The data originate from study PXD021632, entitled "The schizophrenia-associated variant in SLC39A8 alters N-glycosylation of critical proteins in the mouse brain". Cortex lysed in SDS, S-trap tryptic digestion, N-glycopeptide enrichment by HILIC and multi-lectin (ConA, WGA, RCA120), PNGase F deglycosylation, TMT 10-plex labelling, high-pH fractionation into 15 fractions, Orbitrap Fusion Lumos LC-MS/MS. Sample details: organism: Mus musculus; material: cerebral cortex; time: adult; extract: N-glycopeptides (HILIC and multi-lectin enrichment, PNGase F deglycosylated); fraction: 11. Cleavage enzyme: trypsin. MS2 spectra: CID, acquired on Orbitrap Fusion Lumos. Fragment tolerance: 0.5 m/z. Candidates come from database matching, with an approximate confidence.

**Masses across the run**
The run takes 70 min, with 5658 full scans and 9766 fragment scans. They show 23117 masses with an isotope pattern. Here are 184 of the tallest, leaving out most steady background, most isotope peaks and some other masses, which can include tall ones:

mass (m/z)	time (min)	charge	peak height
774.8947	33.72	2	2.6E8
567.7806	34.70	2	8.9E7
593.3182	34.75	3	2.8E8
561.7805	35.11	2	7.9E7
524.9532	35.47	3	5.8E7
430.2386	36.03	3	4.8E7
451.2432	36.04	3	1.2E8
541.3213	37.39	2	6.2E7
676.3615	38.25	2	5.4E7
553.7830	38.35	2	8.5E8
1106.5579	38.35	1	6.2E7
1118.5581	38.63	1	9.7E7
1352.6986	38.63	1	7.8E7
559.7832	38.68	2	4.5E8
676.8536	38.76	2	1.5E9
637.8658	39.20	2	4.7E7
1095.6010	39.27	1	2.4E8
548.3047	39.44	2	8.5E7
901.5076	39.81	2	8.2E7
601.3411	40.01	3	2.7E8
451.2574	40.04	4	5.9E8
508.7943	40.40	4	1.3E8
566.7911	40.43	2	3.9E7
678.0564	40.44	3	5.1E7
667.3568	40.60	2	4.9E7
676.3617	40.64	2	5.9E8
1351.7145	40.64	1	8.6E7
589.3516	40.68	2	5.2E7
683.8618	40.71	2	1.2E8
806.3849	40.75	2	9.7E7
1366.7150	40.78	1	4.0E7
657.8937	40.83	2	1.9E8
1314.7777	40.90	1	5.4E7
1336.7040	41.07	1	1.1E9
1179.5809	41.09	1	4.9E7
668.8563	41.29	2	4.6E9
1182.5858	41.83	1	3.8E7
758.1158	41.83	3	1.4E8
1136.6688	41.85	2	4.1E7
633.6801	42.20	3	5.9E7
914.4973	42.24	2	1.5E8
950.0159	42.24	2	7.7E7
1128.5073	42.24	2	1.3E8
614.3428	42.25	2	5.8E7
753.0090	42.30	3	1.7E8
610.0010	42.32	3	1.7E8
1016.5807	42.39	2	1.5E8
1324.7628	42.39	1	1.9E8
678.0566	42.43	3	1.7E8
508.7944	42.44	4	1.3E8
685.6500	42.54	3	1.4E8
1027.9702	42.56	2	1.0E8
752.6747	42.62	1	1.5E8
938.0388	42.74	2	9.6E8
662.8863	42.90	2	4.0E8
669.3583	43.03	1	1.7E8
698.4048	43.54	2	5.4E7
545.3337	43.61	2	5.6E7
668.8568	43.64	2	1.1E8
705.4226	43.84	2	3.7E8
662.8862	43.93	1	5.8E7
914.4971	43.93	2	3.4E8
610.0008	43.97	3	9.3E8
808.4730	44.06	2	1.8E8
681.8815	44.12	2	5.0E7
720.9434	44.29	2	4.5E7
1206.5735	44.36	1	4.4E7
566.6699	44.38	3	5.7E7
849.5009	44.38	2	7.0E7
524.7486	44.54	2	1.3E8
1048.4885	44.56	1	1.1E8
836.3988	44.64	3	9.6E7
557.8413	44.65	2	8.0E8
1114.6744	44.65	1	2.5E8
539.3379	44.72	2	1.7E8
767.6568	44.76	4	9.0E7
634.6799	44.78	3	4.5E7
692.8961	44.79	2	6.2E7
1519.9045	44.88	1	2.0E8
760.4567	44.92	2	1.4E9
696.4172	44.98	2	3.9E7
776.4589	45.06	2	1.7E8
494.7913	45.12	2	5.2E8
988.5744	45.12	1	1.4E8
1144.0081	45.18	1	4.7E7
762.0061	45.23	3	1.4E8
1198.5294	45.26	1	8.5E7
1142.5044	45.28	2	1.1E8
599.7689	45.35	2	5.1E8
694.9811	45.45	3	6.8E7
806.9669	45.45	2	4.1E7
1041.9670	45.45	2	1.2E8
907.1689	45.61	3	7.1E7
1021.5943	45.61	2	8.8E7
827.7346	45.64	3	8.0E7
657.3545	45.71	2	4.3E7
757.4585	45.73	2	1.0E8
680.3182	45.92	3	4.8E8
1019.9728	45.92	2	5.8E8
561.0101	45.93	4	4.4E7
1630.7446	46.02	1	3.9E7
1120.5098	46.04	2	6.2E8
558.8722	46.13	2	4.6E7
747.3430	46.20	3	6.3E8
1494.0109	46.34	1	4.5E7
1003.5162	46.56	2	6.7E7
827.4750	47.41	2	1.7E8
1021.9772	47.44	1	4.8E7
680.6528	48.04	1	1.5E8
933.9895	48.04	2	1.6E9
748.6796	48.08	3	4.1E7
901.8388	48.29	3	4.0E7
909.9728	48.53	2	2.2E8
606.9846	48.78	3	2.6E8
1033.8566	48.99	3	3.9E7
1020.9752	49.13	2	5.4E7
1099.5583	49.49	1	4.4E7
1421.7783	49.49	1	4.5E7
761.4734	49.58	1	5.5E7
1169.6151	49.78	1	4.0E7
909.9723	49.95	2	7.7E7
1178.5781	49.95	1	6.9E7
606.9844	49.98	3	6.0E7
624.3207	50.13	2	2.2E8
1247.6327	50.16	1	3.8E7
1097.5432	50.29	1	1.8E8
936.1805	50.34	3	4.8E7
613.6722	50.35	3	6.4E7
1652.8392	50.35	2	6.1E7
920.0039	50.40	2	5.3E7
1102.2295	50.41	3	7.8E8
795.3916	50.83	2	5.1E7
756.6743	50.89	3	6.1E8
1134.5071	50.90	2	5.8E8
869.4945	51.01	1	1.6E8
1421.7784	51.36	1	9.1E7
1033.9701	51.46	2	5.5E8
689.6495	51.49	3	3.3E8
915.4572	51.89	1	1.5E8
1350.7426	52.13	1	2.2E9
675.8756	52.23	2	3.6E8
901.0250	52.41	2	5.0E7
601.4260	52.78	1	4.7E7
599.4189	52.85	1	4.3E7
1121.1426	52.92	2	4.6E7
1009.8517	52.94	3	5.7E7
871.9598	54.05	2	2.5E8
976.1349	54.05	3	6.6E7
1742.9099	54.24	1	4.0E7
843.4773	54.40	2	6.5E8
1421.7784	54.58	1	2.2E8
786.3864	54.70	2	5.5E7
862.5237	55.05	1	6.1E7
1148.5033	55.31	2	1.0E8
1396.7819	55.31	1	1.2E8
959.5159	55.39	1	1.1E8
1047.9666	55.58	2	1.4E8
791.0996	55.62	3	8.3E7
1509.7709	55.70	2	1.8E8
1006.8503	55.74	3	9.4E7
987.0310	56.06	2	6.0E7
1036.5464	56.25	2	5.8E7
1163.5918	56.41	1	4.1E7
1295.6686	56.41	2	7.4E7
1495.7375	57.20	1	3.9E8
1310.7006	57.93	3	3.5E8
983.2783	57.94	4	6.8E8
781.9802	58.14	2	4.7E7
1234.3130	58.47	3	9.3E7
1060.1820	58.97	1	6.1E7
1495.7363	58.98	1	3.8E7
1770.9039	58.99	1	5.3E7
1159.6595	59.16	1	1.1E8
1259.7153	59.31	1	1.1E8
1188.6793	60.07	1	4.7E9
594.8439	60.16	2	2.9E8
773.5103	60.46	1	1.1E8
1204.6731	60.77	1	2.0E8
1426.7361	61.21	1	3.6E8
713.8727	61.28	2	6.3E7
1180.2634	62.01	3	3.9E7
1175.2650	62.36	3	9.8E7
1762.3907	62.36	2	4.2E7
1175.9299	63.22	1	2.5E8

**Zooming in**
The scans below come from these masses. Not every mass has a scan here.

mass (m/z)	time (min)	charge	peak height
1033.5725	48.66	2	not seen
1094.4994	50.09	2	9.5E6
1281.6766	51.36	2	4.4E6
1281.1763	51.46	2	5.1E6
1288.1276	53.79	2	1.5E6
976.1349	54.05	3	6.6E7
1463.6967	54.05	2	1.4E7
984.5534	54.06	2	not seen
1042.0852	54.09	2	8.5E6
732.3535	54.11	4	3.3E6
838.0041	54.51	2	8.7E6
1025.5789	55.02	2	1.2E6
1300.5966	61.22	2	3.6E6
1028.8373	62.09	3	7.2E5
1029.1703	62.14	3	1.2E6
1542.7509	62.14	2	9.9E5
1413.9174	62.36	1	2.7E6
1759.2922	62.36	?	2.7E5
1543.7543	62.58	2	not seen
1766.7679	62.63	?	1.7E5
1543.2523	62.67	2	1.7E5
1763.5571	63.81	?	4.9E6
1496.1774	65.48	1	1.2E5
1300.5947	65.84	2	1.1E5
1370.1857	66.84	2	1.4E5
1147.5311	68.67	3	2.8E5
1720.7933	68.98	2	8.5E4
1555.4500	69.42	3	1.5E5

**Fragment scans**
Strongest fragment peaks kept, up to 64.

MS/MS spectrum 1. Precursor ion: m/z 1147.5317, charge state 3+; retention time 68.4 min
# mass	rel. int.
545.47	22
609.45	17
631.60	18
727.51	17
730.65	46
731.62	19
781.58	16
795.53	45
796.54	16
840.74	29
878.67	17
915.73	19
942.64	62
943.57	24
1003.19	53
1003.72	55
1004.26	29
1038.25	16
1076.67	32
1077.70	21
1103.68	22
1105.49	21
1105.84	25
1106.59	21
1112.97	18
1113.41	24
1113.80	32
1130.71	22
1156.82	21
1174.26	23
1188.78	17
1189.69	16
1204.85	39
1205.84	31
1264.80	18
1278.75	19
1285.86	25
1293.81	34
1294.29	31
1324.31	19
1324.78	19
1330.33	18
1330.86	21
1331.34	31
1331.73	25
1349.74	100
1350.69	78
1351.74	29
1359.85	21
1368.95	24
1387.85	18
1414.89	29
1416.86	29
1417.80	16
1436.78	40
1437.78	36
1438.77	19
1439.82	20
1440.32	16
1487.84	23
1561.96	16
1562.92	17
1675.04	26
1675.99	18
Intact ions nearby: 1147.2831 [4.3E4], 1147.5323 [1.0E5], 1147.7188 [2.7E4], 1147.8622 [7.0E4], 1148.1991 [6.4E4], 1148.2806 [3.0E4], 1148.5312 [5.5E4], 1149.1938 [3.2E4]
Hits:
- [TMT6plex]-SGSGLVGQQLEEFLN[Deamidated]QSSPFYFWM[Oxidation]N[Deamidated]GDR (0.70)
- [TMT6plex]-SGSGLVGQQLEEFLNQ[Deamidated]SSPFYFWM[Oxidation]N[Deamidated]GDR (0.20)
Assignments (best match): y5 = 609.45 | y6 = 795.53 | y7 = 942.64 | y8 = 1105.49 | y10 = 1349.74 | y11 = 1436.78 | b5 = 631.60 | b6 = 730.65 | b8 = 915.73 | b10 = 1156.82 | b11 = 1285.86 | b12 = 1414.89 | b13 = 1561.96 | b14 = 1675.04 | b17²⁺ = 1003.19 | b23²⁺ = 1416.86 | y10-H2O = 1331.73 | b6 iso1 = 731.62 | y6 iso1 = 796.54 | y7 iso1 = 943.57 | y10 iso1 = 1350.69 | y11 iso1 = 1437.78 | b14 iso1 = 1675.99

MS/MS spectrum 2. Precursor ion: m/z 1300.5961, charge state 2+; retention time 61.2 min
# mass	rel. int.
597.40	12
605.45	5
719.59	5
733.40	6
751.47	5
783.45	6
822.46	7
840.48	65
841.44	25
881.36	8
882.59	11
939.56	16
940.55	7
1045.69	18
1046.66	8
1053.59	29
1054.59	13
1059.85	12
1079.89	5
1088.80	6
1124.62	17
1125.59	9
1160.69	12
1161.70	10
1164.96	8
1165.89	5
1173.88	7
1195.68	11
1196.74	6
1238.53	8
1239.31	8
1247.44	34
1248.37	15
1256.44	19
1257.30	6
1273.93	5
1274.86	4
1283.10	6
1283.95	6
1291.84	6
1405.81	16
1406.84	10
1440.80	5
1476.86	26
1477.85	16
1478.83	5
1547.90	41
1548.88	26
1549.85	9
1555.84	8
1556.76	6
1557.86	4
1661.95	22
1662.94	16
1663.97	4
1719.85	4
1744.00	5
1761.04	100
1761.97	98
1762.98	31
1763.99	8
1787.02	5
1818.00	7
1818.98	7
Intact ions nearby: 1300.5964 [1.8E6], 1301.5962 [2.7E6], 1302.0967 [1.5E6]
Hits:
- [TMT6plex]-VYINYYDMNAANVGWN[Deamidated]GSTFA (0.90)
Assignments: y6 = 597.40 | y7 = 783.45 | y8 = 840.48 | y9 = 939.56 | y10 = 1053.59 | y11 = 1124.62 | y12 = 1195.68 | y14 = 1440.80 | y15 = 1555.84 | b3 = 605.45 | b4 = 719.59 | b5 = 882.59 | b6 = 1045.69 | b7 = 1160.69 | b9 = 1405.81 | b10 = 1476.86 | b11 = 1547.90 | b12 = 1661.95 | b13 = 1761.04 | b14 = 1818.00 | y8-H2O = 822.46 | b13-NH3 = 1744.00 | y8 iso1 = 841.44 | y9 iso1 = 940.55 | b6 iso1 = 1046.66 | y10 iso1 = 1054.59 | y11 iso1 = 1125.59 | b7 iso1 = 1161.70 | y12 iso1 = 1196.74 | b9 iso1 = 1406.84 | b10 iso1 = 1477.85 | b11 iso1 = 1548.88 | y15 iso1 = 1556.76 | b12 iso1 = 1662.94 | b13 iso1 = 1761.97 | b14 iso1 = 1818.98

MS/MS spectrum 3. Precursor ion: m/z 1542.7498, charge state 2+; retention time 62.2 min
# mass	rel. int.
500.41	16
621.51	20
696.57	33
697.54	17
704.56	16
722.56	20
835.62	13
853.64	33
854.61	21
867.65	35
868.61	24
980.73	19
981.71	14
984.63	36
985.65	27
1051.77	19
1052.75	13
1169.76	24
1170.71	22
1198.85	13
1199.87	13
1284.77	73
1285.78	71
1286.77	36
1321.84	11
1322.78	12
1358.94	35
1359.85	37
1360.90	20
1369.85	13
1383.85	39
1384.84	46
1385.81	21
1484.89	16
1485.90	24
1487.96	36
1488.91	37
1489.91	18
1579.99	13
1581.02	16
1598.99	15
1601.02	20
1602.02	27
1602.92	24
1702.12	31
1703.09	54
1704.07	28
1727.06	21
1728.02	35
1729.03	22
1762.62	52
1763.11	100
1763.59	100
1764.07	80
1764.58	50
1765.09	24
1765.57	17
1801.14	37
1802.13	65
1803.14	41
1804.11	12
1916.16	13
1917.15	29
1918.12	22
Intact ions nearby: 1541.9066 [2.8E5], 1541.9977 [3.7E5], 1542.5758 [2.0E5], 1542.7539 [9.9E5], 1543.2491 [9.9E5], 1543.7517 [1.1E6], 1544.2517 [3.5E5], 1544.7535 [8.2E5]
Hits:
- [TMT6plex]-DIYTMMGQN[Deamidated]VTLEC[Carbamidomethyl]FALGNPVPDIR (0.95)
Assignments: y4 = 500.41 | y6 = 696.57 | y8 = 867.65 | y9 = 980.73 | y10 = 1051.77 | y11 = 1198.85 | y12 = 1358.94 | y13 = 1487.96 | y14 = 1601.02 | y15 = 1702.12 | y16 = 1801.14 | y17 = 1916.16 | b3 = 621.51 | b4 = 722.56 | b5 = 853.64 | b6 = 984.63 | b8 = 1169.76 | b9 = 1284.77 | b10 = 1383.85 | b11 = 1484.89 | b13 = 1727.06 | b4-H2O = 704.56 | b5-H2O = 835.62 | b12-H2O = 1579.99 | b12-NH3 = 1581.02 | y6 iso1 = 697.54 | b5 iso1 = 854.61 | y8 iso1 = 868.61 | y9 iso1 = 981.71 | b6 iso1 = 985.65 | y10 iso1 = 1052.75 | b8 iso1 = 1170.71 | b9 iso1 = 1285.78 | y12 iso1 = 1359.85 | y13 iso1 = 1488.91

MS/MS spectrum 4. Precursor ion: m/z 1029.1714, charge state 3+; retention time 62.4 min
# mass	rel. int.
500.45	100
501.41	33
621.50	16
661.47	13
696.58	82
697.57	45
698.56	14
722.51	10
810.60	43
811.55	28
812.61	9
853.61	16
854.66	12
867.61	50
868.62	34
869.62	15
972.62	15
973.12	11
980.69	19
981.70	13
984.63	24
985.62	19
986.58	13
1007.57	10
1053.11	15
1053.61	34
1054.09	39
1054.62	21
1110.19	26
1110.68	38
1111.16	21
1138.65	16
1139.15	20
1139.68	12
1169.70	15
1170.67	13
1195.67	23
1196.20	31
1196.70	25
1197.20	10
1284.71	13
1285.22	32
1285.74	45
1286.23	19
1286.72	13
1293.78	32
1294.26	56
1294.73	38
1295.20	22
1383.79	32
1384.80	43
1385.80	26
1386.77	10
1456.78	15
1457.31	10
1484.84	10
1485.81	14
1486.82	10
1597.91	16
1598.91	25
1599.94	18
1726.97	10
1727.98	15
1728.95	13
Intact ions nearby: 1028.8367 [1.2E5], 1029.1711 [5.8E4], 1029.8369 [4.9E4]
Hits:
- [TMT6plex]-DIYTMMGQN[Deamidated]VTLEC[Carbamidomethyl]FALGNPVPDIR with an M+1 precursor (0.50)
- [TMT6plex]-DIYTMMGQ[Deamidated]N[Deamidated]VTLEC[Carbamidomethyl]FALGNPVPDIR (0.20)
- [TMT6plex]-DIYTMMGQ[Deamidated]NVTLEC[Carbamidomethyl]FALGNPVPDIR with an M+1 precursor (0.15)
Assignments (best match): y4 = 500.45 | y6 = 696.58 | y7 = 810.60 | y8 = 867.61 | y9 = 980.69 | b3 = 621.50 | b4 = 722.51 | b5 = 853.61 | b6 = 984.63 | b8 = 1169.70 | b9 = 1284.71 | b10 = 1383.79 | b11 = 1484.84 | b12 = 1597.91 | b13 = 1726.97 | b16²⁺ = 1053.11 | y4 iso1 = 501.41 | y6 iso1 = 697.57 | y7 iso1 = 811.55 | y8 iso1 = 868.62 | y9 iso1 = 981.70 | b6 iso1 = 985.62 | b8 iso1 = 1170.67

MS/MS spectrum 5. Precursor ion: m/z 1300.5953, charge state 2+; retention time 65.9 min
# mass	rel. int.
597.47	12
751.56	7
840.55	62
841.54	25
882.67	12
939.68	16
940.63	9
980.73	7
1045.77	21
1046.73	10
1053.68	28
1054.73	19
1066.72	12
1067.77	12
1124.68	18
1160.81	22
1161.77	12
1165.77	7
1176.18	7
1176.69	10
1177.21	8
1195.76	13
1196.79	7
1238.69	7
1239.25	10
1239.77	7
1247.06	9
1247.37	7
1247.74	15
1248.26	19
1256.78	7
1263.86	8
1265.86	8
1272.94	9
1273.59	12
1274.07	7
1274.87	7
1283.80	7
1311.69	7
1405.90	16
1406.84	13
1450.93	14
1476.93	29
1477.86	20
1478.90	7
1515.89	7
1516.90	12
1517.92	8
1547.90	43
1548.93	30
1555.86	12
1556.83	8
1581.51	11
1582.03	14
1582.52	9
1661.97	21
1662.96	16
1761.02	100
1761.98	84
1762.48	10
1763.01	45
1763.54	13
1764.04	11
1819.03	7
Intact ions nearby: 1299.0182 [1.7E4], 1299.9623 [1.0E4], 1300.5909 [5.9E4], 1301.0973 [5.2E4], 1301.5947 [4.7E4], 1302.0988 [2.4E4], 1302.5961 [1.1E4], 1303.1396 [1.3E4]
The same precursor as scan 2, but 5 min later. Recurring here: that scan's b13, y6, y8, y9, y10, y11, y12 and y15.
Hits:
- [TMT6plex]-VYINYYDMNAANVGWN[Deamidated]GSTFA (0.60)
Assignments: y6 = 597.47 | y8 = 840.55 | y9 = 939.68 | y10 = 1053.68 | y11 = 1124.68 | y12 = 1195.76 | y15 = 1555.86 | b5 = 882.67 | b6 = 1045.77 | b7 = 1160.81 | b9 = 1405.90 | b10 = 1476.93 | b11 = 1547.90 | b12 = 1661.97 | b13 = 1761.02 | a8 = 1263.86 | y8 iso1 = 841.54 | y9 iso1 = 940.63 | b6 iso1 = 1046.73 | y10 iso1 = 1054.73 | b7 iso1 = 1161.77 | y12 iso1 = 1196.79 | b9 iso1 = 1406.84 | b10 iso1 = 1477.86 | b11 iso1 = 1548.93 | y15 iso1 = 1556.83 | b12 iso1 = 1662.96 | b13 iso1 = 1761.98

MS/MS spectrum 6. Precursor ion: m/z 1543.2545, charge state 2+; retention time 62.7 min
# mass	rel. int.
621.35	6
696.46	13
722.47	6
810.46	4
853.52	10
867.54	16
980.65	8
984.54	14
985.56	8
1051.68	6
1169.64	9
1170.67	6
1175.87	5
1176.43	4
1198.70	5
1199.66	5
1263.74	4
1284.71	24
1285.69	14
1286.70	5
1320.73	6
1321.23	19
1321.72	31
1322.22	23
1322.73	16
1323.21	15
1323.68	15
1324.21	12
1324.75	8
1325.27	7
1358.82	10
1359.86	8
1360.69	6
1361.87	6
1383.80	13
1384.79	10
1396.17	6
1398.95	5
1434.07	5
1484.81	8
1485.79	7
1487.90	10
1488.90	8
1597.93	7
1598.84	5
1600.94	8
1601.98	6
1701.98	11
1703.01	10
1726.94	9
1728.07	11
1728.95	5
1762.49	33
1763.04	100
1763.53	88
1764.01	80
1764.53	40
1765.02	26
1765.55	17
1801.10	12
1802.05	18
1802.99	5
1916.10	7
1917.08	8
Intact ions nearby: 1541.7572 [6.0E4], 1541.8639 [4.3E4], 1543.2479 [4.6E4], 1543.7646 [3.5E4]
Hits:
- [TMT6plex]-DIYTMMGQN[Deamidated]VTLEC[Carbamidomethyl]FALGNPVPDIR with an M+1 precursor (0.85)
Assignments: y6 = 696.46 | y7 = 810.46 | y8 = 867.54 | y9 = 980.65 | y10 = 1051.68 | y11 = 1198.70 | y12 = 1358.82 | y13 = 1487.90 | y14 = 1600.94 | y15 = 1701.98 | y16 = 1801.10 | y17 = 1916.10 | b3 = 621.35 | b4 = 722.47 | b5 = 853.52 | b6 = 984.54 | b8 = 1169.64 | b9 = 1284.71 | b10 = 1383.80 | b11 = 1484.81 | b12 = 1597.93 | b13 = 1726.94 | b6 iso1 = 985.56 | b8 iso1 = 1170.67 | b9 iso1 = 1285.69 | y12 iso1 = 1359.86 | b10 iso1 = 1384.79 | b11 iso1 = 1485.79 | y13 iso1 = 1488.90 | b12 iso1 = 1598.84 | y14 iso1 = 1601.98 | y15 iso1 = 1703.01 | b13 iso1 = 1728.07 | y17 iso1 = 1917.08

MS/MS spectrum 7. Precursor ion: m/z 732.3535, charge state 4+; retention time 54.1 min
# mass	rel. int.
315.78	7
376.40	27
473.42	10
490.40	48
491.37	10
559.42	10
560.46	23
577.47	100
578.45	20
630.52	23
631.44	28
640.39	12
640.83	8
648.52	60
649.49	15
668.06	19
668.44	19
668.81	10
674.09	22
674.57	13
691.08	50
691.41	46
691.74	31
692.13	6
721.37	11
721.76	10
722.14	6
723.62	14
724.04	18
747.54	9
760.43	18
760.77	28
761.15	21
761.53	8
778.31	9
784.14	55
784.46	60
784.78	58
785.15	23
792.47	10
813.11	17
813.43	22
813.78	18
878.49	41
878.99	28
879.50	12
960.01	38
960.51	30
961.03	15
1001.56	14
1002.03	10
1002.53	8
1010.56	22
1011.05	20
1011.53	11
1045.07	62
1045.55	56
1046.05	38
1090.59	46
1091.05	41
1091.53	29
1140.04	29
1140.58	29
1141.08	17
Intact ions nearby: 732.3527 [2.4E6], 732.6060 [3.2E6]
Hits:
- [TMT6plex]-LTFFN[Deamidated]VSEHDYGN[Deamidated]YTC[Carbamidomethyl]VASNK[TMT6plex] (0.80)
Assignments: y1 = 376.40 | y2 = 490.40 | y3 = 577.47 | y4 = 648.52 | y5 = 747.54 | b11²⁺ = 792.47 | b13²⁺ = 878.49 | b14²⁺ = 960.01 | b15²⁺ = 1010.56 | b16²⁺ = 1090.59 | b17²⁺ = 1140.04 | y2-NH3 = 473.42 | y3-H2O = 559.42 | y3-NH3 = 560.46 | y4-NH3 = 631.44 | y4-H2O²⁺ = 315.78 | b15-H2O²⁺ = 1001.56 | y2 iso1 = 491.37 | y3 iso1 = 578.45 | y4 iso1 = 649.49

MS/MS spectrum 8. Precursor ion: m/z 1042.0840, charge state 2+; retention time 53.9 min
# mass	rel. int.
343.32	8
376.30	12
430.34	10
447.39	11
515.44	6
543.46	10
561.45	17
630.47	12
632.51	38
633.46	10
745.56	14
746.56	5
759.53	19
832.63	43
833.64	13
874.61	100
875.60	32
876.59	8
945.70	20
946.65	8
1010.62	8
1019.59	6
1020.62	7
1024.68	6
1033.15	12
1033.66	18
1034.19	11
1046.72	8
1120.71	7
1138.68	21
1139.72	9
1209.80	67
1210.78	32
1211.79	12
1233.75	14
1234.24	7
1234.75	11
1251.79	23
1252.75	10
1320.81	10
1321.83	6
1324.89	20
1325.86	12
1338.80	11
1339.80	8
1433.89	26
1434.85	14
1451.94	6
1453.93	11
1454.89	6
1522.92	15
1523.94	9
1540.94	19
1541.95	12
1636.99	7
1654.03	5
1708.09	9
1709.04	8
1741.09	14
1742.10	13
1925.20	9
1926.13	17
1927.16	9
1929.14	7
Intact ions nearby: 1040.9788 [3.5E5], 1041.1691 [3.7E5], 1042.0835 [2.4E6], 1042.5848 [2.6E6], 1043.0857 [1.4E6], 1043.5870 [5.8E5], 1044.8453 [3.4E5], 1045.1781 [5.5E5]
Hits:
- [TMT6plex]-LSLSEN[Deamidated]YTLSIANAK[TMT6plex] (0.99)
Assignments: y1 = 376.30 | y2 = 447.39 | y3 = 561.45 | y4 = 632.51 | y5 = 745.56 | y6 = 832.63 | y7 = 945.70 | y8 = 1046.72 | y9 = 1209.80 | y10 = 1324.89 | y11 = 1453.93 | y12 = 1540.94 | y13 = 1654.03 | y14 = 1741.09 | b1 = 343.32 | b2 = 430.34 | b3 = 543.46 | b4 = 630.47 | b5 = 759.53 | b6 = 874.61 | b8 = 1138.68 | b9 = 1251.79 | b10 = 1338.80 | b11 = 1451.94 | b12 = 1522.92 | b14 = 1708.09 | b7-H2O = 1019.59 | b7-NH3 = 1020.62 | b8-H2O = 1120.71 | b9-H2O = 1233.75 | b10-H2O = 1320.81 | b11-H2O = 1433.89 | a3 = 515.44 | precursor-H2O²⁺ = 1033.15 | y4 iso1 = 633.46 | y5 iso1 = 746.56 | y6 iso1 = 833.64 | b6 iso1 = 875.60 | y7 iso1 = 946.65 | b8 iso1 = 1139.72 | y9 iso1 = 1210.78 | b9 iso1 = 1252.75 | y10 iso1 = 1325.86 | b10 iso1 = 1339.80 | y11 iso1 = 1454.89 | b12 iso1 = 1523.94 | y12 iso1 = 1541.95 | b14 iso1 = 1709.04 | y14 iso1 = 1742.10

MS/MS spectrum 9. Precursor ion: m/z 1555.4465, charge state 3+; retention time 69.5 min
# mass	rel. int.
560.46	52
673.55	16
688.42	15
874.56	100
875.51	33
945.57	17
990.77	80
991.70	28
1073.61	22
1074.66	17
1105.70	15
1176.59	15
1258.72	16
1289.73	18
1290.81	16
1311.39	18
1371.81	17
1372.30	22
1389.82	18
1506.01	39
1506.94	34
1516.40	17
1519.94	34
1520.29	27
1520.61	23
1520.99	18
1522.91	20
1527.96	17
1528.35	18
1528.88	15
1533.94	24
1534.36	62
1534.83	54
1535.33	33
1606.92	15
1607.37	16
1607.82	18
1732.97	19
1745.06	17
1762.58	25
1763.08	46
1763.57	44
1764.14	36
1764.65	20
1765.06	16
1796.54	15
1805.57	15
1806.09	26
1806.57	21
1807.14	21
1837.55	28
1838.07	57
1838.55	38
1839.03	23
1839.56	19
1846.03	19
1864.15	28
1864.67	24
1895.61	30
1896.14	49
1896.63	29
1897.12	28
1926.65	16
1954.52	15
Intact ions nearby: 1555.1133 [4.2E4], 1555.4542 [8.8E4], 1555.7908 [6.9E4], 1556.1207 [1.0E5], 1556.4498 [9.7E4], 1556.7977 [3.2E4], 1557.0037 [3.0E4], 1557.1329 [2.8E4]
Hits:
- [TMT6plex]-EEAEADAGASVC[Carbamidomethyl]SLLLAQ[Deamidated]SEVRPEC[Carbamidomethyl]LLM[Oxidation]VLAN[Deamidated]STELPSK[TMT6plex] (0.45)
- [TMT6plex]-EEAEADAGASVC[Carbamidomethyl]SLLLAQSEVRPEC[Carbamidomethyl]LLM[Oxidation]VLAN[Deamidated]STELPSK[TMT6plex] with an M+1 precursor (0.20)
Assignments (best match): y3 = 560.46 | y4 = 673.55 | y7 = 990.77 | y8 = 1105.70 | y9 = 1176.59 | y10 = 1289.73 | y30²⁺ = 1796.54 | y33²⁺ = 1896.14 | b4 = 688.42 | b6 = 874.56 | b7 = 945.57 | b9 = 1073.61 | b15 = 1732.97 | b16 = 1846.03 | b24²⁺ = 1372.30 | b32²⁺ = 1838.07 | b30²⁺ or y14-NH3 = 1745.06 | b6 iso1 = 875.51 | y7 iso1 = 991.70 | b9 iso1 = 1074.66 | y10 iso1 = 1290.81

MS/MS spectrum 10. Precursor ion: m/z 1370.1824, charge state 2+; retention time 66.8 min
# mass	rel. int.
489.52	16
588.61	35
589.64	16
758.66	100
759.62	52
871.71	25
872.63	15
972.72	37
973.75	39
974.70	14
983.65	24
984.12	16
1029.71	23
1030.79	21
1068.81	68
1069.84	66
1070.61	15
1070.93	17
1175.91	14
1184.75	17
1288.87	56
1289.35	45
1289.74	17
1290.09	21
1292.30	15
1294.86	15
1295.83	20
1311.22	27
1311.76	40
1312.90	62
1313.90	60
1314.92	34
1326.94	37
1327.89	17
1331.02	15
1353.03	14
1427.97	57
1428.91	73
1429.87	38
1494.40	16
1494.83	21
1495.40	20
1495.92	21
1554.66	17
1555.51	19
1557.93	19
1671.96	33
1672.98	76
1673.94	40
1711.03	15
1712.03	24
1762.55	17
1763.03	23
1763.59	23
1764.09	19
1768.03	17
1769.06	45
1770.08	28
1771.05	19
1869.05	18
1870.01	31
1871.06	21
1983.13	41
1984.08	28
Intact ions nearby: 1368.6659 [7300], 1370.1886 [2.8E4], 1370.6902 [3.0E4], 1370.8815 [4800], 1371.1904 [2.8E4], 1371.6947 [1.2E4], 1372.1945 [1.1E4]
Hits:
- [TMT6plex]-IGGWN[Deamidated]ITGPWDEDSFMDVLK[TMT6plex] (0.75)
Assignments: y2 = 489.52 | y3 = 588.61 | y7 = 1068.81 | y10 = 1427.97 | y12 = 1711.03 | y13 = 1768.03 | y14 = 1869.05 | b5 = 758.66 | b6 = 871.71 | b7 = 972.72 | b8 = 1029.71 | b13 = 1671.96 | b10-H2O or y9-H2O = 1294.86 | b10-NH3 or y9-NH3 = 1295.83 | y9 or b10 = 1312.90 | y3 iso1 = 589.64 | b5 iso1 = 759.62 | b6 iso1 = 872.63

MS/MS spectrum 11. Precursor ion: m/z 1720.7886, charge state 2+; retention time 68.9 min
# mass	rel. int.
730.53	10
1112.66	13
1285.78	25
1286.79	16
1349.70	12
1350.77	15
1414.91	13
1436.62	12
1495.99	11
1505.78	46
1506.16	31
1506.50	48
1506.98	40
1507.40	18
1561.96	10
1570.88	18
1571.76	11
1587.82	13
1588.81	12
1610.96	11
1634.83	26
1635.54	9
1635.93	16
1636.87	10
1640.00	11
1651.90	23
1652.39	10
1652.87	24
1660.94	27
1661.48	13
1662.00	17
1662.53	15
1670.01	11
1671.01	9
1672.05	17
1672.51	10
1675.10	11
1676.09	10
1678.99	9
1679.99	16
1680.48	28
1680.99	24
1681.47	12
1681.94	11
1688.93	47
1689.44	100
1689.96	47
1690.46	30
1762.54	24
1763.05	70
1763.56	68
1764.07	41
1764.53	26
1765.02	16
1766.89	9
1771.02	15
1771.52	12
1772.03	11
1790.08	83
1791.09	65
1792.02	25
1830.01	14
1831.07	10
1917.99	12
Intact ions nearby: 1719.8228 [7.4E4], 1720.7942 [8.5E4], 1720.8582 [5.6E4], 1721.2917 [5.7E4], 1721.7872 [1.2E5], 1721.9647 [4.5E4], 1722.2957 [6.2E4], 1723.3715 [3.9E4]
Hits:
- [TMT6plex]-SGSGLVGQQLEEFLN[Deamidated]QSSPFYFWM[Oxidation]N[Deamidated]GDR (0.75)
Assignments: y10 = 1349.70 | y11 = 1436.62 | y13 = 1651.90 | y14 = 1766.89 | b6 = 730.53 | b11 = 1285.78 | b12 = 1414.91 | b13 = 1561.96 | b14 = 1675.10 | b15 = 1790.08 | b16 = 1917.99 | y12-H2O = 1505.78 | y13-NH3 = 1634.83 | b11 iso1 = 1286.79 | b14 iso1 = 1676.09 | b15 iso1 = 1791.09

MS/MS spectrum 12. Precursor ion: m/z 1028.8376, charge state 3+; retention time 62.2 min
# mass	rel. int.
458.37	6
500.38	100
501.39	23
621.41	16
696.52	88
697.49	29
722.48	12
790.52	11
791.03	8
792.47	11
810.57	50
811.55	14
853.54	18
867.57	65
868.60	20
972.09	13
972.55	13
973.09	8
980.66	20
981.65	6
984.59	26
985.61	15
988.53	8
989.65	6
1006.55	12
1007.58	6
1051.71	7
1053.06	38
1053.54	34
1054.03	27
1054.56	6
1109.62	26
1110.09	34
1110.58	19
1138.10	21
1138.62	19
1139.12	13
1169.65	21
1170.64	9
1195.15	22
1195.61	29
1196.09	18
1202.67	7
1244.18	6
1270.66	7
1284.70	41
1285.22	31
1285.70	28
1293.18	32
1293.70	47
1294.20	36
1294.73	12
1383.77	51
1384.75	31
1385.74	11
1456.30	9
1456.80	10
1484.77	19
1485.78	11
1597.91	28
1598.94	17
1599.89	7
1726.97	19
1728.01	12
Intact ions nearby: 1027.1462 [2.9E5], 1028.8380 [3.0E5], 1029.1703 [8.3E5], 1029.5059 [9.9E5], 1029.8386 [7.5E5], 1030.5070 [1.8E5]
Same neutral mass as scan 3, in a different charge state and at about the same time. Shared peaks include scan 3's b10, b11, b13, y4, y6, y8, y9 and y10.
Hits:
- [TMT6plex]-DIYTMMGQN[Deamidated]VTLEC[Carbamidomethyl]FALGNPVPDIR (0.75)
- [TMT6plex]-DIYTMMGQ[Deamidated]NVTLEC[Carbamidomethyl]FALGNPVPDIR (0.20)
Assignments (best match): y4 = 500.38 | y6 = 696.52 | y7 = 810.57 | y8 = 867.57 | y9 = 980.66 | y10 = 1051.71 | b2 = 458.37 | b3 = 621.41 | b4 = 722.48 | b5 = 853.54 | b6 = 984.59 | b8 = 1169.65 | b9 = 1284.70 | b10 = 1383.77 | b11 = 1484.77 | b12 = 1597.91 | b13 = 1726.97 | b16²⁺ = 1053.06 | b17²⁺ = 1109.62 | b18²⁺ = 1138.10 | b19²⁺ = 1195.15 | b21²⁺ = 1293.18 | b12-H2O²⁺ = 790.52 | a11 = 1456.80 | y4 iso1 = 501.39 | y6 iso1 = 697.49 | y7 iso1 = 811.55 | y8 iso1 = 868.60 | y9 iso1 = 981.65 | b6 iso1 = 985.61 | b8 iso1 = 1170.64 | b10 iso1 = 1384.75 | b11 iso1 = 1485.78 | b12 iso1 = 1598.94 | b13 iso1 = 1728.01

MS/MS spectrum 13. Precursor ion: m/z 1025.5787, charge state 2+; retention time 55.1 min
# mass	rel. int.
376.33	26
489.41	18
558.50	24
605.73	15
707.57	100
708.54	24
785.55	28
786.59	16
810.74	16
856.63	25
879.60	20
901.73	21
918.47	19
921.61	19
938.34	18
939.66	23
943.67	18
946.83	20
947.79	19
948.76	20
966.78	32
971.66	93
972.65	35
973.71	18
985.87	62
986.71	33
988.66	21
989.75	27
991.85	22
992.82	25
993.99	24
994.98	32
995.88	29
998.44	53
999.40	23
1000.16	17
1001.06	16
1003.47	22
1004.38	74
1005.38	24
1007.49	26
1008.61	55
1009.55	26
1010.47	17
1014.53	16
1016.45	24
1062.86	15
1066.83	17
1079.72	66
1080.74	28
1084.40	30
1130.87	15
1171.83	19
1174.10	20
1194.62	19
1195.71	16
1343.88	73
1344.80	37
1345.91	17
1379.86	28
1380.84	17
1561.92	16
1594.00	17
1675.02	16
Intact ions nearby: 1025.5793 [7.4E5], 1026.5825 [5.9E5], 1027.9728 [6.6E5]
Hits:
- [TMT6plex]-GGITLNAN[Deamidated]LSGDAFLK[TMT6plex] (0.99)
Assignments: y1 = 376.33 | y2 = 489.41 | y4 = 707.57 | y6 = 879.60 | y7 = 966.78 | y8 = 1079.72 | y9 = 1194.62 | y11 = 1379.86 | y13 = 1594.00 | b4 = 558.50 | b6 = 785.55 | b7 = 856.63 | b8 = 971.66 | b10 = 1171.83 | b12 = 1343.88 | b14 = 1561.92 | b15 = 1675.02 | a8 = 943.67 | y4 iso1 = 708.54 | b6 iso1 = 786.59 | b8 iso1 = 972.65 | y8 iso1 = 1080.74 | y9 iso1 = 1195.71 | b12 iso1 = 1344.80 | y11 iso1 = 1380.84

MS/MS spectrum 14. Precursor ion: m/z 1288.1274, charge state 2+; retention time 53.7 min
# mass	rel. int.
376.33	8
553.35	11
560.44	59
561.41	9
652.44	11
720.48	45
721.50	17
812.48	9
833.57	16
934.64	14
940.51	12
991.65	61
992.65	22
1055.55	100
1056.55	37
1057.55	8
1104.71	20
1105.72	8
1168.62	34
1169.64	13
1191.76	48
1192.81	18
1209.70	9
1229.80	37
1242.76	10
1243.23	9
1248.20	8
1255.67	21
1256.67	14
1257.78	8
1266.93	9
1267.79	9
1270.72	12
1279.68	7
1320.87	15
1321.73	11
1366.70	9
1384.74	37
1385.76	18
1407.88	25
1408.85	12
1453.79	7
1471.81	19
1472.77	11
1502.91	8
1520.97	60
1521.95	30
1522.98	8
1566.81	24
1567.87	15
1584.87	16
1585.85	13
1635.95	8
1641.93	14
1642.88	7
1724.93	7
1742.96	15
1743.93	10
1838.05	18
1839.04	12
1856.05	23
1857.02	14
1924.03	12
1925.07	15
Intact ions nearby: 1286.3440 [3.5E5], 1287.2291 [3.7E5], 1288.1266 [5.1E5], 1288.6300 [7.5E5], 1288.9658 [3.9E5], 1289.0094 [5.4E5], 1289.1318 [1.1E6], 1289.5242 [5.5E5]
Hits:
- [TMT6plex]-YC[Carbamidomethyl]VC[Carbamidomethyl]QN[Deamidated]LSESLGTLC[Carbamidomethyl]PSK[TMT6plex] (0.99)
Assignments: y1 = 376.33 | y3 = 560.44 | y4 = 720.48 | y5 = 833.57 | y6 = 934.64 | y7 = 991.65 | y8 = 1104.71 | y9 = 1191.76 | y10 = 1320.87 | y11 = 1407.88 | y12 = 1520.97 | y13 = 1635.95 | y15 = 1924.03 | b2 = 553.35 | b3 = 652.44 | b4 = 812.48 | b5 = 940.51 | b6 = 1055.55 | b7 = 1168.62 | b8 = 1255.67 | b9 = 1384.74 | b10 = 1471.81 | b11 = 1584.87 | b12 = 1641.93 | b13 = 1742.96 | b14 = 1856.05 | y12-H2O = 1502.91 | b9-H2O = 1366.70 | b10-H2O = 1453.79 | b11-H2O = 1566.81 | b13-H2O = 1724.93 | b14-H2O = 1838.05 | y3 iso1 = 561.41 | y4 iso1 = 721.50 | y7 iso1 = 992.65 | b6 iso1 = 1056.55 | y8 iso1 = 1105.72 | b7 iso1 = 1169.64 | y9 iso1 = 1192.81 | b8 iso1 = 1256.67 | y10 iso1 = 1321.73 | b9 iso1 = 1385.76 | y11 iso1 = 1408.85 | b10 iso1 = 1472.77 | y12 iso1 = 1521.95 | b11-H2O iso1 = 1567.87 | b11 iso1 = 1585.85 | b12 iso1 = 1642.88 | b13 iso1 = 1743.93 | b14-H2O iso1 = 1839.04 | b14 iso1 = 1857.02 | y15 iso1 = 1925.07

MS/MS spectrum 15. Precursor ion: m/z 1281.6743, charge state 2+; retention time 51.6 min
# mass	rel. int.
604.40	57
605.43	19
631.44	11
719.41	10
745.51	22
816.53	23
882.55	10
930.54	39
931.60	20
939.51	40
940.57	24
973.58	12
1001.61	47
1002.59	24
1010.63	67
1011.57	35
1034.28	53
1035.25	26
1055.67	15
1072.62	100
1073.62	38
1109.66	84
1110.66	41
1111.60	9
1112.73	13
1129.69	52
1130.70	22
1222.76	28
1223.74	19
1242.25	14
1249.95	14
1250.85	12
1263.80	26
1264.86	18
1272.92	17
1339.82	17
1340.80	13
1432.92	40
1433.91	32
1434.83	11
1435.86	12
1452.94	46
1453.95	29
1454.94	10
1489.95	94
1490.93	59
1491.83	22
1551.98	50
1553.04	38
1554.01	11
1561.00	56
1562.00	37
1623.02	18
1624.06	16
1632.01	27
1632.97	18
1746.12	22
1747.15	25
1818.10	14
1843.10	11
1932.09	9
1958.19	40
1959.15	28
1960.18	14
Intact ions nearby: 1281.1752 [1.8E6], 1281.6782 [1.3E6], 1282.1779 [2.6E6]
Hits:
- [TMT6plex]-VTNSNANAAGPLIVAGYN[Deamidated]VSGSVR with an M+1 precursor (0.90)
Assignments: y6 = 604.40 | y7 = 719.41 | y8 = 882.55 | y9 = 939.51 | y10 = 1010.63 | y11 = 1109.66 | y12 = 1222.76 | y14 = 1432.92 | y15 = 1489.95 | y16 = 1561.00 | y17 = 1632.01 | y18 = 1746.12 | b4 = 631.44 | b5 = 745.51 | b6 = 816.53 | b7 = 930.54 | b8 = 1001.61 | b9 = 1072.62 | b10 = 1129.69 | b12 = 1339.82 | b13 = 1452.94 | b14 = 1551.98 | b15 = 1623.02 | b17 = 1843.10 | b18 = 1958.19 | b9-NH3 = 1055.67 | b10-NH3 = 1112.73 | b13-NH3 = 1435.86 | a8 = 973.58 | y6 iso1 = 605.43 | b7 iso1 = 931.60 | y9 iso1 = 940.57 | b8 iso1 = 1002.59 | y10 iso1 = 1011.57 | b9 iso1 = 1073.62 | y11 iso1 = 1110.66 | b10 iso1 = 1130.70 | y12 iso1 = 1223.74 | b12 iso1 = 1340.80 | y14 iso1 = 1433.91 | b13 iso1 = 1453.95 | y15 iso1 = 1490.93 | b14 iso1 = 1553.04 | y16 iso1 = 1562.00 | b15 iso1 = 1624.06 | y17 iso1 = 1632.97 | y18 iso1 = 1747.15 | b18 iso1 = 1959.15

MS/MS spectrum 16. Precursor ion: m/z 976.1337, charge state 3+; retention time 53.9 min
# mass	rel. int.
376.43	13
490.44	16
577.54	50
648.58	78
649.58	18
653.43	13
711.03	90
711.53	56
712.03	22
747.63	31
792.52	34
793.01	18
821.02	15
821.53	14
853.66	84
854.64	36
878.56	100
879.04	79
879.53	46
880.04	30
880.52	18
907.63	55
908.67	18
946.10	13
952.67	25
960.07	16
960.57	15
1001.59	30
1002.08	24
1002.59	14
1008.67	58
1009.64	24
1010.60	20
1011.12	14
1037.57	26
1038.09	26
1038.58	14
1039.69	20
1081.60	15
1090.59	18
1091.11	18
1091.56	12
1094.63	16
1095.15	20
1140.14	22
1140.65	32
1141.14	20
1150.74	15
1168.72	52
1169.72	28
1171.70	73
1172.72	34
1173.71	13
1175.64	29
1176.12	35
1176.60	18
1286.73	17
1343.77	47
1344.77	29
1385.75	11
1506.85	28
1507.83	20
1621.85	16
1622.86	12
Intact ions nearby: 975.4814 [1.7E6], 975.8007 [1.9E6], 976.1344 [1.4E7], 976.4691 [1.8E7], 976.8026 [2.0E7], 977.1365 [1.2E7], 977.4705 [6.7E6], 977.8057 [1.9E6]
Hits:
- [TMT6plex]-LTFFN[Deamidated]VSEHDYGN[Deamidated]YTC[Carbamidomethyl]VASNK[TMT6plex] (0.95)
Assignments: y1 = 376.43 | y2 = 490.44 | y3 = 577.54 | y4 = 648.58 | y5 = 747.63 | y6 = 907.63 | y7 = 1008.67 | y8 = 1171.70 | y9 = 1286.73 | y10 = 1343.77 | y11 = 1506.85 | y12 = 1621.85 | y16²⁺ = 1037.57 | y17²⁺ = 1095.15 | b5 = 853.66 | b6 = 952.67 | b7 = 1039.69 | b10²⁺ = 711.03 | b11²⁺ = 792.52 | b12²⁺ = 821.02 | b13²⁺ = 878.56 | b14²⁺ = 960.07 | b16²⁺ = 1090.59 | b17²⁺ = 1140.14 | b18²⁺ = 1175.64 | b8-H2O = 1150.74 | b15-H2O²⁺ = 1001.59 | b16-H2O²⁺ = 1081.60 | b9²⁺ or y15-H2O³⁺ = 653.43 | b8 or y18²⁺ = 1168.72 | y4 iso1 = 649.58 | b5 iso1 = 854.64 | y6 iso1 = 908.67 | y7 iso1 = 1009.64 | y8 iso1 = 1172.72 | y10 iso1 = 1344.77 | y11 iso1 = 1507.83 | y12 iso1 = 1622.86

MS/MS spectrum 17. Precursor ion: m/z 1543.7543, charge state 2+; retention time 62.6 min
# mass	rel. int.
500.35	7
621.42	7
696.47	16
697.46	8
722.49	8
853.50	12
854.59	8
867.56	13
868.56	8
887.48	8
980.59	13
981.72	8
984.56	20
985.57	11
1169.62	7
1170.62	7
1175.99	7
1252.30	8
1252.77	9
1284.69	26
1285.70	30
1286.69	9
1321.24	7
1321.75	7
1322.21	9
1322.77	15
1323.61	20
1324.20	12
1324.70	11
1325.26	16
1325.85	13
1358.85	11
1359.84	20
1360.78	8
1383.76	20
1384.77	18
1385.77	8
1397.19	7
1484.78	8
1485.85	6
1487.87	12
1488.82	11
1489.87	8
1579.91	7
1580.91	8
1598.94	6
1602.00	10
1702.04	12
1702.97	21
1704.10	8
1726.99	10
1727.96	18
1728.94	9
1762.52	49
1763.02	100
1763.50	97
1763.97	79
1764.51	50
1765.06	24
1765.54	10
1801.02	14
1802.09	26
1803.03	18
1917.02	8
Hits:
- [TMT6plex]-DIYTMMGQN[Deamidated]VTLEC[Carbamidomethyl]FALGNPVPDIR with an M+2 precursor (0.80)
- [TMT6plex]-DIYTMMGQ[Deamidated]NVTLEC[Carbamidomethyl]FALGNPVPDIR with an M+2 precursor (0.10)
Assignments (best match): y4 = 500.35 | y6 = 696.47 | y8 = 867.56 | y9 = 980.59 | y12 = 1358.85 | y13 = 1487.87 | y15 = 1702.04 | y16 = 1801.02 | b3 = 621.42 | b4 = 722.49 | b5 = 853.50 | b6 = 984.56 | b8 = 1169.62 | b9 = 1284.69 | b10 = 1383.76 | b11 = 1484.78 | b13 = 1726.99 | b12-H2O = 1579.91 | b12-NH3 = 1580.91 | y6 iso1 = 697.46 | b5 iso1 = 854.59 | y8 iso1 = 868.56 | y9 iso1 = 981.72 | b6 iso1 = 985.57 | b8 iso1 = 1170.62 | b10 iso1 = 1384.77 | b11 iso1 = 1485.85 | y13 iso1 = 1488.82

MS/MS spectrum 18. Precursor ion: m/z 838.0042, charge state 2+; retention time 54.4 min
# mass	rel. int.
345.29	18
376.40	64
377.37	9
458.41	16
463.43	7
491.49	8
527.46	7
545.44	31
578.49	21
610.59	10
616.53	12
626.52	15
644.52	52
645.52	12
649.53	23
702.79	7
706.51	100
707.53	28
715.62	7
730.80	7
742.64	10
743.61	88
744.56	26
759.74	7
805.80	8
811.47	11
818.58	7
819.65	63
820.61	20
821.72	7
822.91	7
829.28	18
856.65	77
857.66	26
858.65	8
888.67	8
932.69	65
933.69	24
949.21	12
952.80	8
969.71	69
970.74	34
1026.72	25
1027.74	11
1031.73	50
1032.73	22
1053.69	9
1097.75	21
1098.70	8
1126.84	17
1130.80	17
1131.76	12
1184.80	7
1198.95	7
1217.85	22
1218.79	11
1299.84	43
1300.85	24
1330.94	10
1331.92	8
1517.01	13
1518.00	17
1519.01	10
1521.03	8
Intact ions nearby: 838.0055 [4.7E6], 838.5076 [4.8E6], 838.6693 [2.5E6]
Hits:
- [TMT6plex]-N[Deamidated]LSVVILGASDK[TMT6plex] (0.99)
Assignments: y1 = 376.40 | y2 = 491.49 | y3 = 578.49 | y4 = 649.53 | y5 = 706.51 | y6 = 819.65 | y7 = 932.69 | y8 = 1031.73 | y9 = 1130.80 | y10 = 1217.85 | y11 = 1330.94 | b1 = 345.29 | b2 = 458.41 | b3 = 545.44 | b4 = 644.52 | b5 = 743.61 | b6 = 856.65 | b7 = 969.71 | b8 = 1026.72 | b9 = 1097.75 | b10 = 1184.80 | b11 = 1299.84 | b3-H2O = 527.46 | b4-H2O = 626.52 | b7-NH3 = 952.80 | a4 = 616.53 | a5 = 715.62 | precursor-H2O²⁺ = 829.28 | y1 iso1 = 377.37 | b4 iso1 = 645.52 | y5 iso1 = 707.53 | b5 iso1 = 744.56 | y6 iso1 = 820.61 | b6 iso1 = 857.66 | y7 iso1 = 933.69 | b7 iso1 = 970.74 | b8 iso1 = 1027.74 | y8 iso1 = 1032.73 | b9 iso1 = 1098.70 | y9 iso1 = 1131.76 | y10 iso1 = 1218.79 | b11 iso1 = 1300.85 | y11 iso1 = 1331.92

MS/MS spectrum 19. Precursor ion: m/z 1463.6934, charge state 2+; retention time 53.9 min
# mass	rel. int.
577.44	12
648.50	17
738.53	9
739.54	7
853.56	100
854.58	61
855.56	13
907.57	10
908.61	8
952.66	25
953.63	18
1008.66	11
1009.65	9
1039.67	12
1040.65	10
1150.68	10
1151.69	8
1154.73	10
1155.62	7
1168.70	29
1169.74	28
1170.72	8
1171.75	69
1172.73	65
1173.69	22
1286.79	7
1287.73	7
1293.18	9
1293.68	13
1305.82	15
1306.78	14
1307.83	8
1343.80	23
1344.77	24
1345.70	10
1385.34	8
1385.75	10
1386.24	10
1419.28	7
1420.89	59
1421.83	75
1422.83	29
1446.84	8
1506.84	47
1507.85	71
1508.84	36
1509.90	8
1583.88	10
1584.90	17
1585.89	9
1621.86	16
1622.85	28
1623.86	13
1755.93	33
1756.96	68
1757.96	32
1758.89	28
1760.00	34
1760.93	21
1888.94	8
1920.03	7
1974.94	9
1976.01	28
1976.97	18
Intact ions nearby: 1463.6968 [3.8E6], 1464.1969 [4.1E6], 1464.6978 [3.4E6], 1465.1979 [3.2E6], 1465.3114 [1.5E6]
The same neutral mass as scan 16, at another charge and at about the same time. The peaks in common include scan 16's y4, y6, y7, y8, y9, y10, y11 and y12.
Hits:
- [TMT6plex]-LTFFN[Deamidated]VSEHDYGN[Deamidated]YTC[Carbamidomethyl]VASNK[TMT6plex] (0.95)
Assignments: y3 = 577.44 | y4 = 648.50 | y6 = 907.57 | y7 = 1008.66 | y8 = 1171.75 | y9 = 1286.79 | y10 = 1343.80 | y11 = 1506.84 | y12 = 1621.86 | y13 = 1758.89 | y15 = 1974.94 | b4 = 738.53 | b5 = 853.56 | b6 = 952.66 | b7 = 1039.67 | b8 = 1168.70 | b9 = 1305.82 | b10 = 1420.89 | b11 = 1583.88 | b13 = 1755.93 | y8-NH3 = 1154.73 | b8-H2O = 1150.68 | b9-H2O = 1287.73 | b12-H2O = 1622.85 | b5 iso1 = 854.58 | b6 iso1 = 953.63 | b7 iso1 = 1040.65 | y8-NH3 iso1 = 1155.62 | b9 iso1 = 1306.78 | y10 iso1 = 1344.77 | y13 iso1 = 1760.00

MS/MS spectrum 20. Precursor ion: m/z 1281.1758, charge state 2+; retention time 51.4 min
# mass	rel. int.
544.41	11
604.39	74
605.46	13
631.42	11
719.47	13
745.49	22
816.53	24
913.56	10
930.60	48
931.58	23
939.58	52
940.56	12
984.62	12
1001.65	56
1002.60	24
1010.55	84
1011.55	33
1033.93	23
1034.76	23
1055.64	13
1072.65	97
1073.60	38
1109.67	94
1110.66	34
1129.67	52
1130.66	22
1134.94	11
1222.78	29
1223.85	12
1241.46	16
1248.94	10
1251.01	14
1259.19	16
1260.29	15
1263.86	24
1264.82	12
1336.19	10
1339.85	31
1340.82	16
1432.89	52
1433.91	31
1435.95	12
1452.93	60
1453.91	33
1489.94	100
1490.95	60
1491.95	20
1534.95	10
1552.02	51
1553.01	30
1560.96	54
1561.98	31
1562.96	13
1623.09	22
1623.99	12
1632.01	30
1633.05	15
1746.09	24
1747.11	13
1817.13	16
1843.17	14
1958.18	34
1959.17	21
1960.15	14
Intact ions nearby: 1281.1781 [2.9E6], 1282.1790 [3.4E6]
Hits:
- [TMT6plex]-VTNSNANAAGPLIVAGYN[Deamidated]VSGSVR (0.98)
Assignments: y6 = 604.39 | y7 = 719.47 | y9 = 939.58 | y10 = 1010.55 | y11 = 1109.67 | y12 = 1222.78 | y14 = 1432.89 | y15 = 1489.94 | y16 = 1560.96 | y17 = 1632.01 | y18 = 1746.09 | y19 = 1817.13 | b3 = 544.41 | b4 = 631.42 | b5 = 745.49 | b6 = 816.53 | b7 = 930.60 | b8 = 1001.65 | b9 = 1072.65 | b10 = 1129.67 | b12 = 1339.85 | b13 = 1452.93 | b14 = 1552.02 | b15 = 1623.09 | b17 = 1843.17 | b18 = 1958.18 | b7-NH3 = 913.56 | b8-NH3 = 984.62 | b9-NH3 = 1055.64 | b13-NH3 = 1435.95 | b14-NH3 = 1534.95 | y6 iso1 = 605.46 | b7 iso1 = 931.58 | y9 iso1 = 940.56 | b8 iso1 = 1002.60 | y10 iso1 = 1011.55 | b9 iso1 = 1073.60 | y11 iso1 = 1110.66 | b10 iso1 = 1130.66 | y12 iso1 = 1223.85 | b12 iso1 = 1340.82 | y14 iso1 = 1433.91 | b13 iso1 = 1453.91 | y15 iso1 = 1490.95 | b14 iso1 = 1553.01 | y16 iso1 = 1561.98 | b15 iso1 = 1623.99 | y17 iso1 = 1633.05 | y18 iso1 = 1747.11 | b18 iso1 = 1959.17

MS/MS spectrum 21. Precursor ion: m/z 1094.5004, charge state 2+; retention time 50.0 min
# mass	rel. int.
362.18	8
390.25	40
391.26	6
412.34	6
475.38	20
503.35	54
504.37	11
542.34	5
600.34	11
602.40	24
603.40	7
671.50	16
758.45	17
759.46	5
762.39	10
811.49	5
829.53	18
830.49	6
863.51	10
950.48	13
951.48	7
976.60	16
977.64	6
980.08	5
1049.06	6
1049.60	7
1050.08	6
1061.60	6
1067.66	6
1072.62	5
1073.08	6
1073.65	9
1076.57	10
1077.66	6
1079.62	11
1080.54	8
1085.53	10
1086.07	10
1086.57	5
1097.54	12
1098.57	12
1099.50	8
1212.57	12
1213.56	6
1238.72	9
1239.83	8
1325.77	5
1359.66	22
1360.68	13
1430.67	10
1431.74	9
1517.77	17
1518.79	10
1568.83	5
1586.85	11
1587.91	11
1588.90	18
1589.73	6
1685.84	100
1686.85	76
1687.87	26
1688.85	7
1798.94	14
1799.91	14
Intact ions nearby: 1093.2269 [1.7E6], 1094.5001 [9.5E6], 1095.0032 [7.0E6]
Hits:
- [TMT6plex]-C[Carbamidomethyl]LPASAFN[Deamidated]FSTC[Carbamidomethyl]PGSGER (0.98)
Assignments: y6 = 602.40 | y7 = 762.39 | y8 = 863.51 | y9 = 950.48 | y10 = 1097.54 | y11 = 1212.57 | y12 = 1359.66 | y13 = 1430.67 | y14 = 1517.77 | y15 = 1588.90 | y16 = 1685.84 | y17 = 1798.94 | b1 = 390.25 | b2 = 503.35 | b3 = 600.34 | b4 = 671.50 | b5 = 758.45 | b6 = 829.53 | b7 = 976.60 | b9 = 1238.72 | b10 = 1325.77 | b12 = 1586.85 | y10-H2O = 1079.62 | b6-H2O = 811.49 | b8-H2O = 1073.65 | b12-H2O = 1568.83 | a1 = 362.18 | a2 = 475.38 | precursor-H2O²⁺ = 1085.53 | b1 iso1 = 391.26 | b2 iso1 = 504.37 | y6 iso1 = 603.40 | b6 iso1 = 830.49 | y9 iso1 = 951.48 | b7 iso1 = 977.64 | y11 iso1 = 1213.56 | b9 iso1 = 1239.83 | y12 iso1 = 1360.68 | y13 iso1 = 1431.74 | y14 iso1 = 1518.79 | b12 iso1 = 1587.91 | y15 iso1 = 1589.73 | y16 iso1 = 1686.85 | y17 iso1 = 1799.91

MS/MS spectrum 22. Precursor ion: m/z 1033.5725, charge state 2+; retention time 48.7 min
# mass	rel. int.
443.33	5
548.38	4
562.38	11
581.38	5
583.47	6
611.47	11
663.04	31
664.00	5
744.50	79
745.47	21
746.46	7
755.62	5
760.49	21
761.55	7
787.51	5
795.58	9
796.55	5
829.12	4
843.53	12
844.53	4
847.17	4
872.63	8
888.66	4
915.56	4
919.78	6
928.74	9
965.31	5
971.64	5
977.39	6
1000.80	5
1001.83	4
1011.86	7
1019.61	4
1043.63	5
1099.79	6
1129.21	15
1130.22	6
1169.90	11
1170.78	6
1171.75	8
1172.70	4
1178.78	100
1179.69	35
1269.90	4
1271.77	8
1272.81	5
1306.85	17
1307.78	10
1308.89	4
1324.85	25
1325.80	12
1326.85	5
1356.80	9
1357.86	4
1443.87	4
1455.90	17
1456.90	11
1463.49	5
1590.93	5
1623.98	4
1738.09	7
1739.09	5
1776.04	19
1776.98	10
Hits:
- [TMT6plex]-VGGPAPSPSVLN[Deamidated]VTGVTQR (0.60)
Assignments: y7 = 760.49 | y12 = 1271.77 | y14 = 1455.90 | y16 = 1623.98 | y18 = 1738.09 | b3 = 443.33 | b5 = 611.47 | b7 = 795.58 | b12 = 1306.85 | y9-NH3 = 971.64 | a5 = 583.47 | y7 iso1 = 761.55 | b7 iso1 = 796.55 | y12 iso1 = 1272.81 | b12 iso1 = 1307.78 | y14 iso1 = 1456.90 | y18 iso1 = 1739.09

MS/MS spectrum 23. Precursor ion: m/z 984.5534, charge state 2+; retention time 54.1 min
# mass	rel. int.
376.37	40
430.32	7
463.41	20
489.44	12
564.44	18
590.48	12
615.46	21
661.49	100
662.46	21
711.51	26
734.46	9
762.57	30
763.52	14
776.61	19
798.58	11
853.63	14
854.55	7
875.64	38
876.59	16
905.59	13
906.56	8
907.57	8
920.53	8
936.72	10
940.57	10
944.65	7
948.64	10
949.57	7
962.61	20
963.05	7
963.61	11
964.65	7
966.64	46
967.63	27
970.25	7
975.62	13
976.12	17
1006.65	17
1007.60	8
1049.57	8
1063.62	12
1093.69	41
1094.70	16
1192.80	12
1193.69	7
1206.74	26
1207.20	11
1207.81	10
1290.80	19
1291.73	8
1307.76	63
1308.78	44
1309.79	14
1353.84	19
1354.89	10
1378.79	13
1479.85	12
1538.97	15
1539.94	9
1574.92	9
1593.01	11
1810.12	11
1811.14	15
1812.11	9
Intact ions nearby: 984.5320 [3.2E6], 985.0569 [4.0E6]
Hits:
- [TMT6plex]-SLGQFLSTEN[Deamidated]ATIK[TMT6plex] (0.99)
Assignments: y1 = 376.37 | y2 = 489.44 | y3 = 590.48 | y4 = 661.49 | y5 = 776.61 | y6 = 905.59 | y7 = 1006.65 | y8 = 1093.69 | y9 = 1206.74 | y10 = 1353.84 | y12 = 1538.97 | b2 = 430.32 | b4 = 615.46 | b5 = 762.57 | b6 = 875.64 | b7 = 962.61 | b8 = 1063.62 | b9 = 1192.80 | b10 = 1307.76 | b11 = 1378.79 | b12 = 1479.85 | b13 = 1593.01 | b7-H2O = 944.65 | b10-NH3 = 1290.80 | b13-H2O = 1574.92 | a5 = 734.46 | precursor-H2O²⁺ = 975.62 | y4 iso1 = 662.46 | b5 iso1 = 763.52 | b6 iso1 = 876.59 | y6 iso1 = 906.56 | y7 iso1 = 1007.60 | y8 iso1 = 1094.70 | b9 iso1 = 1193.69 | b10-NH3 iso1 = 1291.73 | b10 iso1 = 1308.78 | y10 iso1 = 1354.89 | y12 iso1 = 1539.94

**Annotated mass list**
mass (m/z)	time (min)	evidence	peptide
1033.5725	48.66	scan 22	[TMT6plex]-VGGPAPSPSVLN[Deamidated]VTGVTQR (uncertain)
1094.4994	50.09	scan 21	[TMT6plex]-C[Carbamidomethyl]LPASAFN[Deamidated]FSTC[Carbamidomethyl]PGSGER
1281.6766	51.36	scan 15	[TMT6plex]-VTNSNANAAGPLIVAGYN[Deamidated]VSGSVR with an M+1 precursor
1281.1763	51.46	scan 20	[TMT6plex]-VTNSNANAAGPLIVAGYN[Deamidated]VSGSVR
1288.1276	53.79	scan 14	[TMT6plex]-YC[Carbamidomethyl]VC[Carbamidomethyl]QN[Deamidated]LSESLGTLC[Carbamidomethyl]PSK[TMT6plex]
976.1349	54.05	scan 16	[TMT6plex]-LTFFN[Deamidated]VSEHDYGN[Deamidated]YTC[Carbamidomethyl]VASNK[TMT6plex]
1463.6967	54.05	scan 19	[TMT6plex]-LTFFN[Deamidated]VSEHDYGN[Deamidated]YTC[Carbamidomethyl]VASNK[TMT6plex]
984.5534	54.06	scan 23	[TMT6plex]-SLGQFLSTEN[Deamidated]ATIK[TMT6plex]
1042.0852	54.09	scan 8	[TMT6plex]-LSLSEN[Deamidated]YTLSIANAK[TMT6plex]
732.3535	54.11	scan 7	[TMT6plex]-LTFFN[Deamidated]VSEHDYGN[Deamidated]YTC[Carbamidomethyl]VASNK[TMT6plex] (uncertain)
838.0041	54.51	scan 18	[TMT6plex]-N[Deamidated]LSVVILGASDK[TMT6plex]
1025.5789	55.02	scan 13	[TMT6plex]-GGITLNAN[Deamidated]LSGDAFLK[TMT6plex]
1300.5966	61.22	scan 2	[TMT6plex]-VYINYYDMNAANVGWN[Deamidated]GSTFA
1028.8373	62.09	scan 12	[TMT6plex]-DIYTMMGQN[Deamidated]VTLEC[Carbamidomethyl]FALGNPVPDIR (site uncertain)
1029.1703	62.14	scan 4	[TMT6plex]-DIYTMMGQN[Deamidated]VTLEC[Carbamidomethyl]FALGNPVPDIR with an M+1 precursor (uncertain)
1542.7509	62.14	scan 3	[TMT6plex]-DIYTMMGQN[Deamidated]VTLEC[Carbamidomethyl]FALGNPVPDIR
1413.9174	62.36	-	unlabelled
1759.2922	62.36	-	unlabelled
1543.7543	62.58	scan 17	[TMT6plex]-DIYTMMGQN[Deamidated]VTLEC[Carbamidomethyl]FALGNPVPDIR with an M+2 precursor (uncertain)
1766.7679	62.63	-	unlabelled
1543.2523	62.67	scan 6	[TMT6plex]-DIYTMMGQN[Deamidated]VTLEC[Carbamidomethyl]FALGNPVPDIR with an M+1 precursor
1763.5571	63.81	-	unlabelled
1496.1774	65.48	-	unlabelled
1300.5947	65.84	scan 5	[TMT6plex]-VYINYYDMNAANVGWN[Deamidated]GSTFA (uncertain)
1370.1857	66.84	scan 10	[TMT6plex]-IGGWN[Deamidated]ITGPWDEDSFMDVLK[TMT6plex] (uncertain)
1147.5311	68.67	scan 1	[TMT6plex]-SGSGLVGQQLEEFLN[Deamidated]QSSPFYFWM[Oxidation]N[Deamidated]GDR (site uncertain)
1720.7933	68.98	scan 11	[TMT6plex]-SGSGLVGQQLEEFLN[Deamidated]QSSPFYFWM[Oxidation]N[Deamidated]GDR (uncertain)
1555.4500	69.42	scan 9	[TMT6plex]-EEAEADAGASVC[Carbamidomethyl]SLLLAQ[Deamidated]SEVRPEC[Carbamidomethyl]LLM[Oxidation]VLAN[Deamidated]STELPSK[TMT6plex] (only a guess)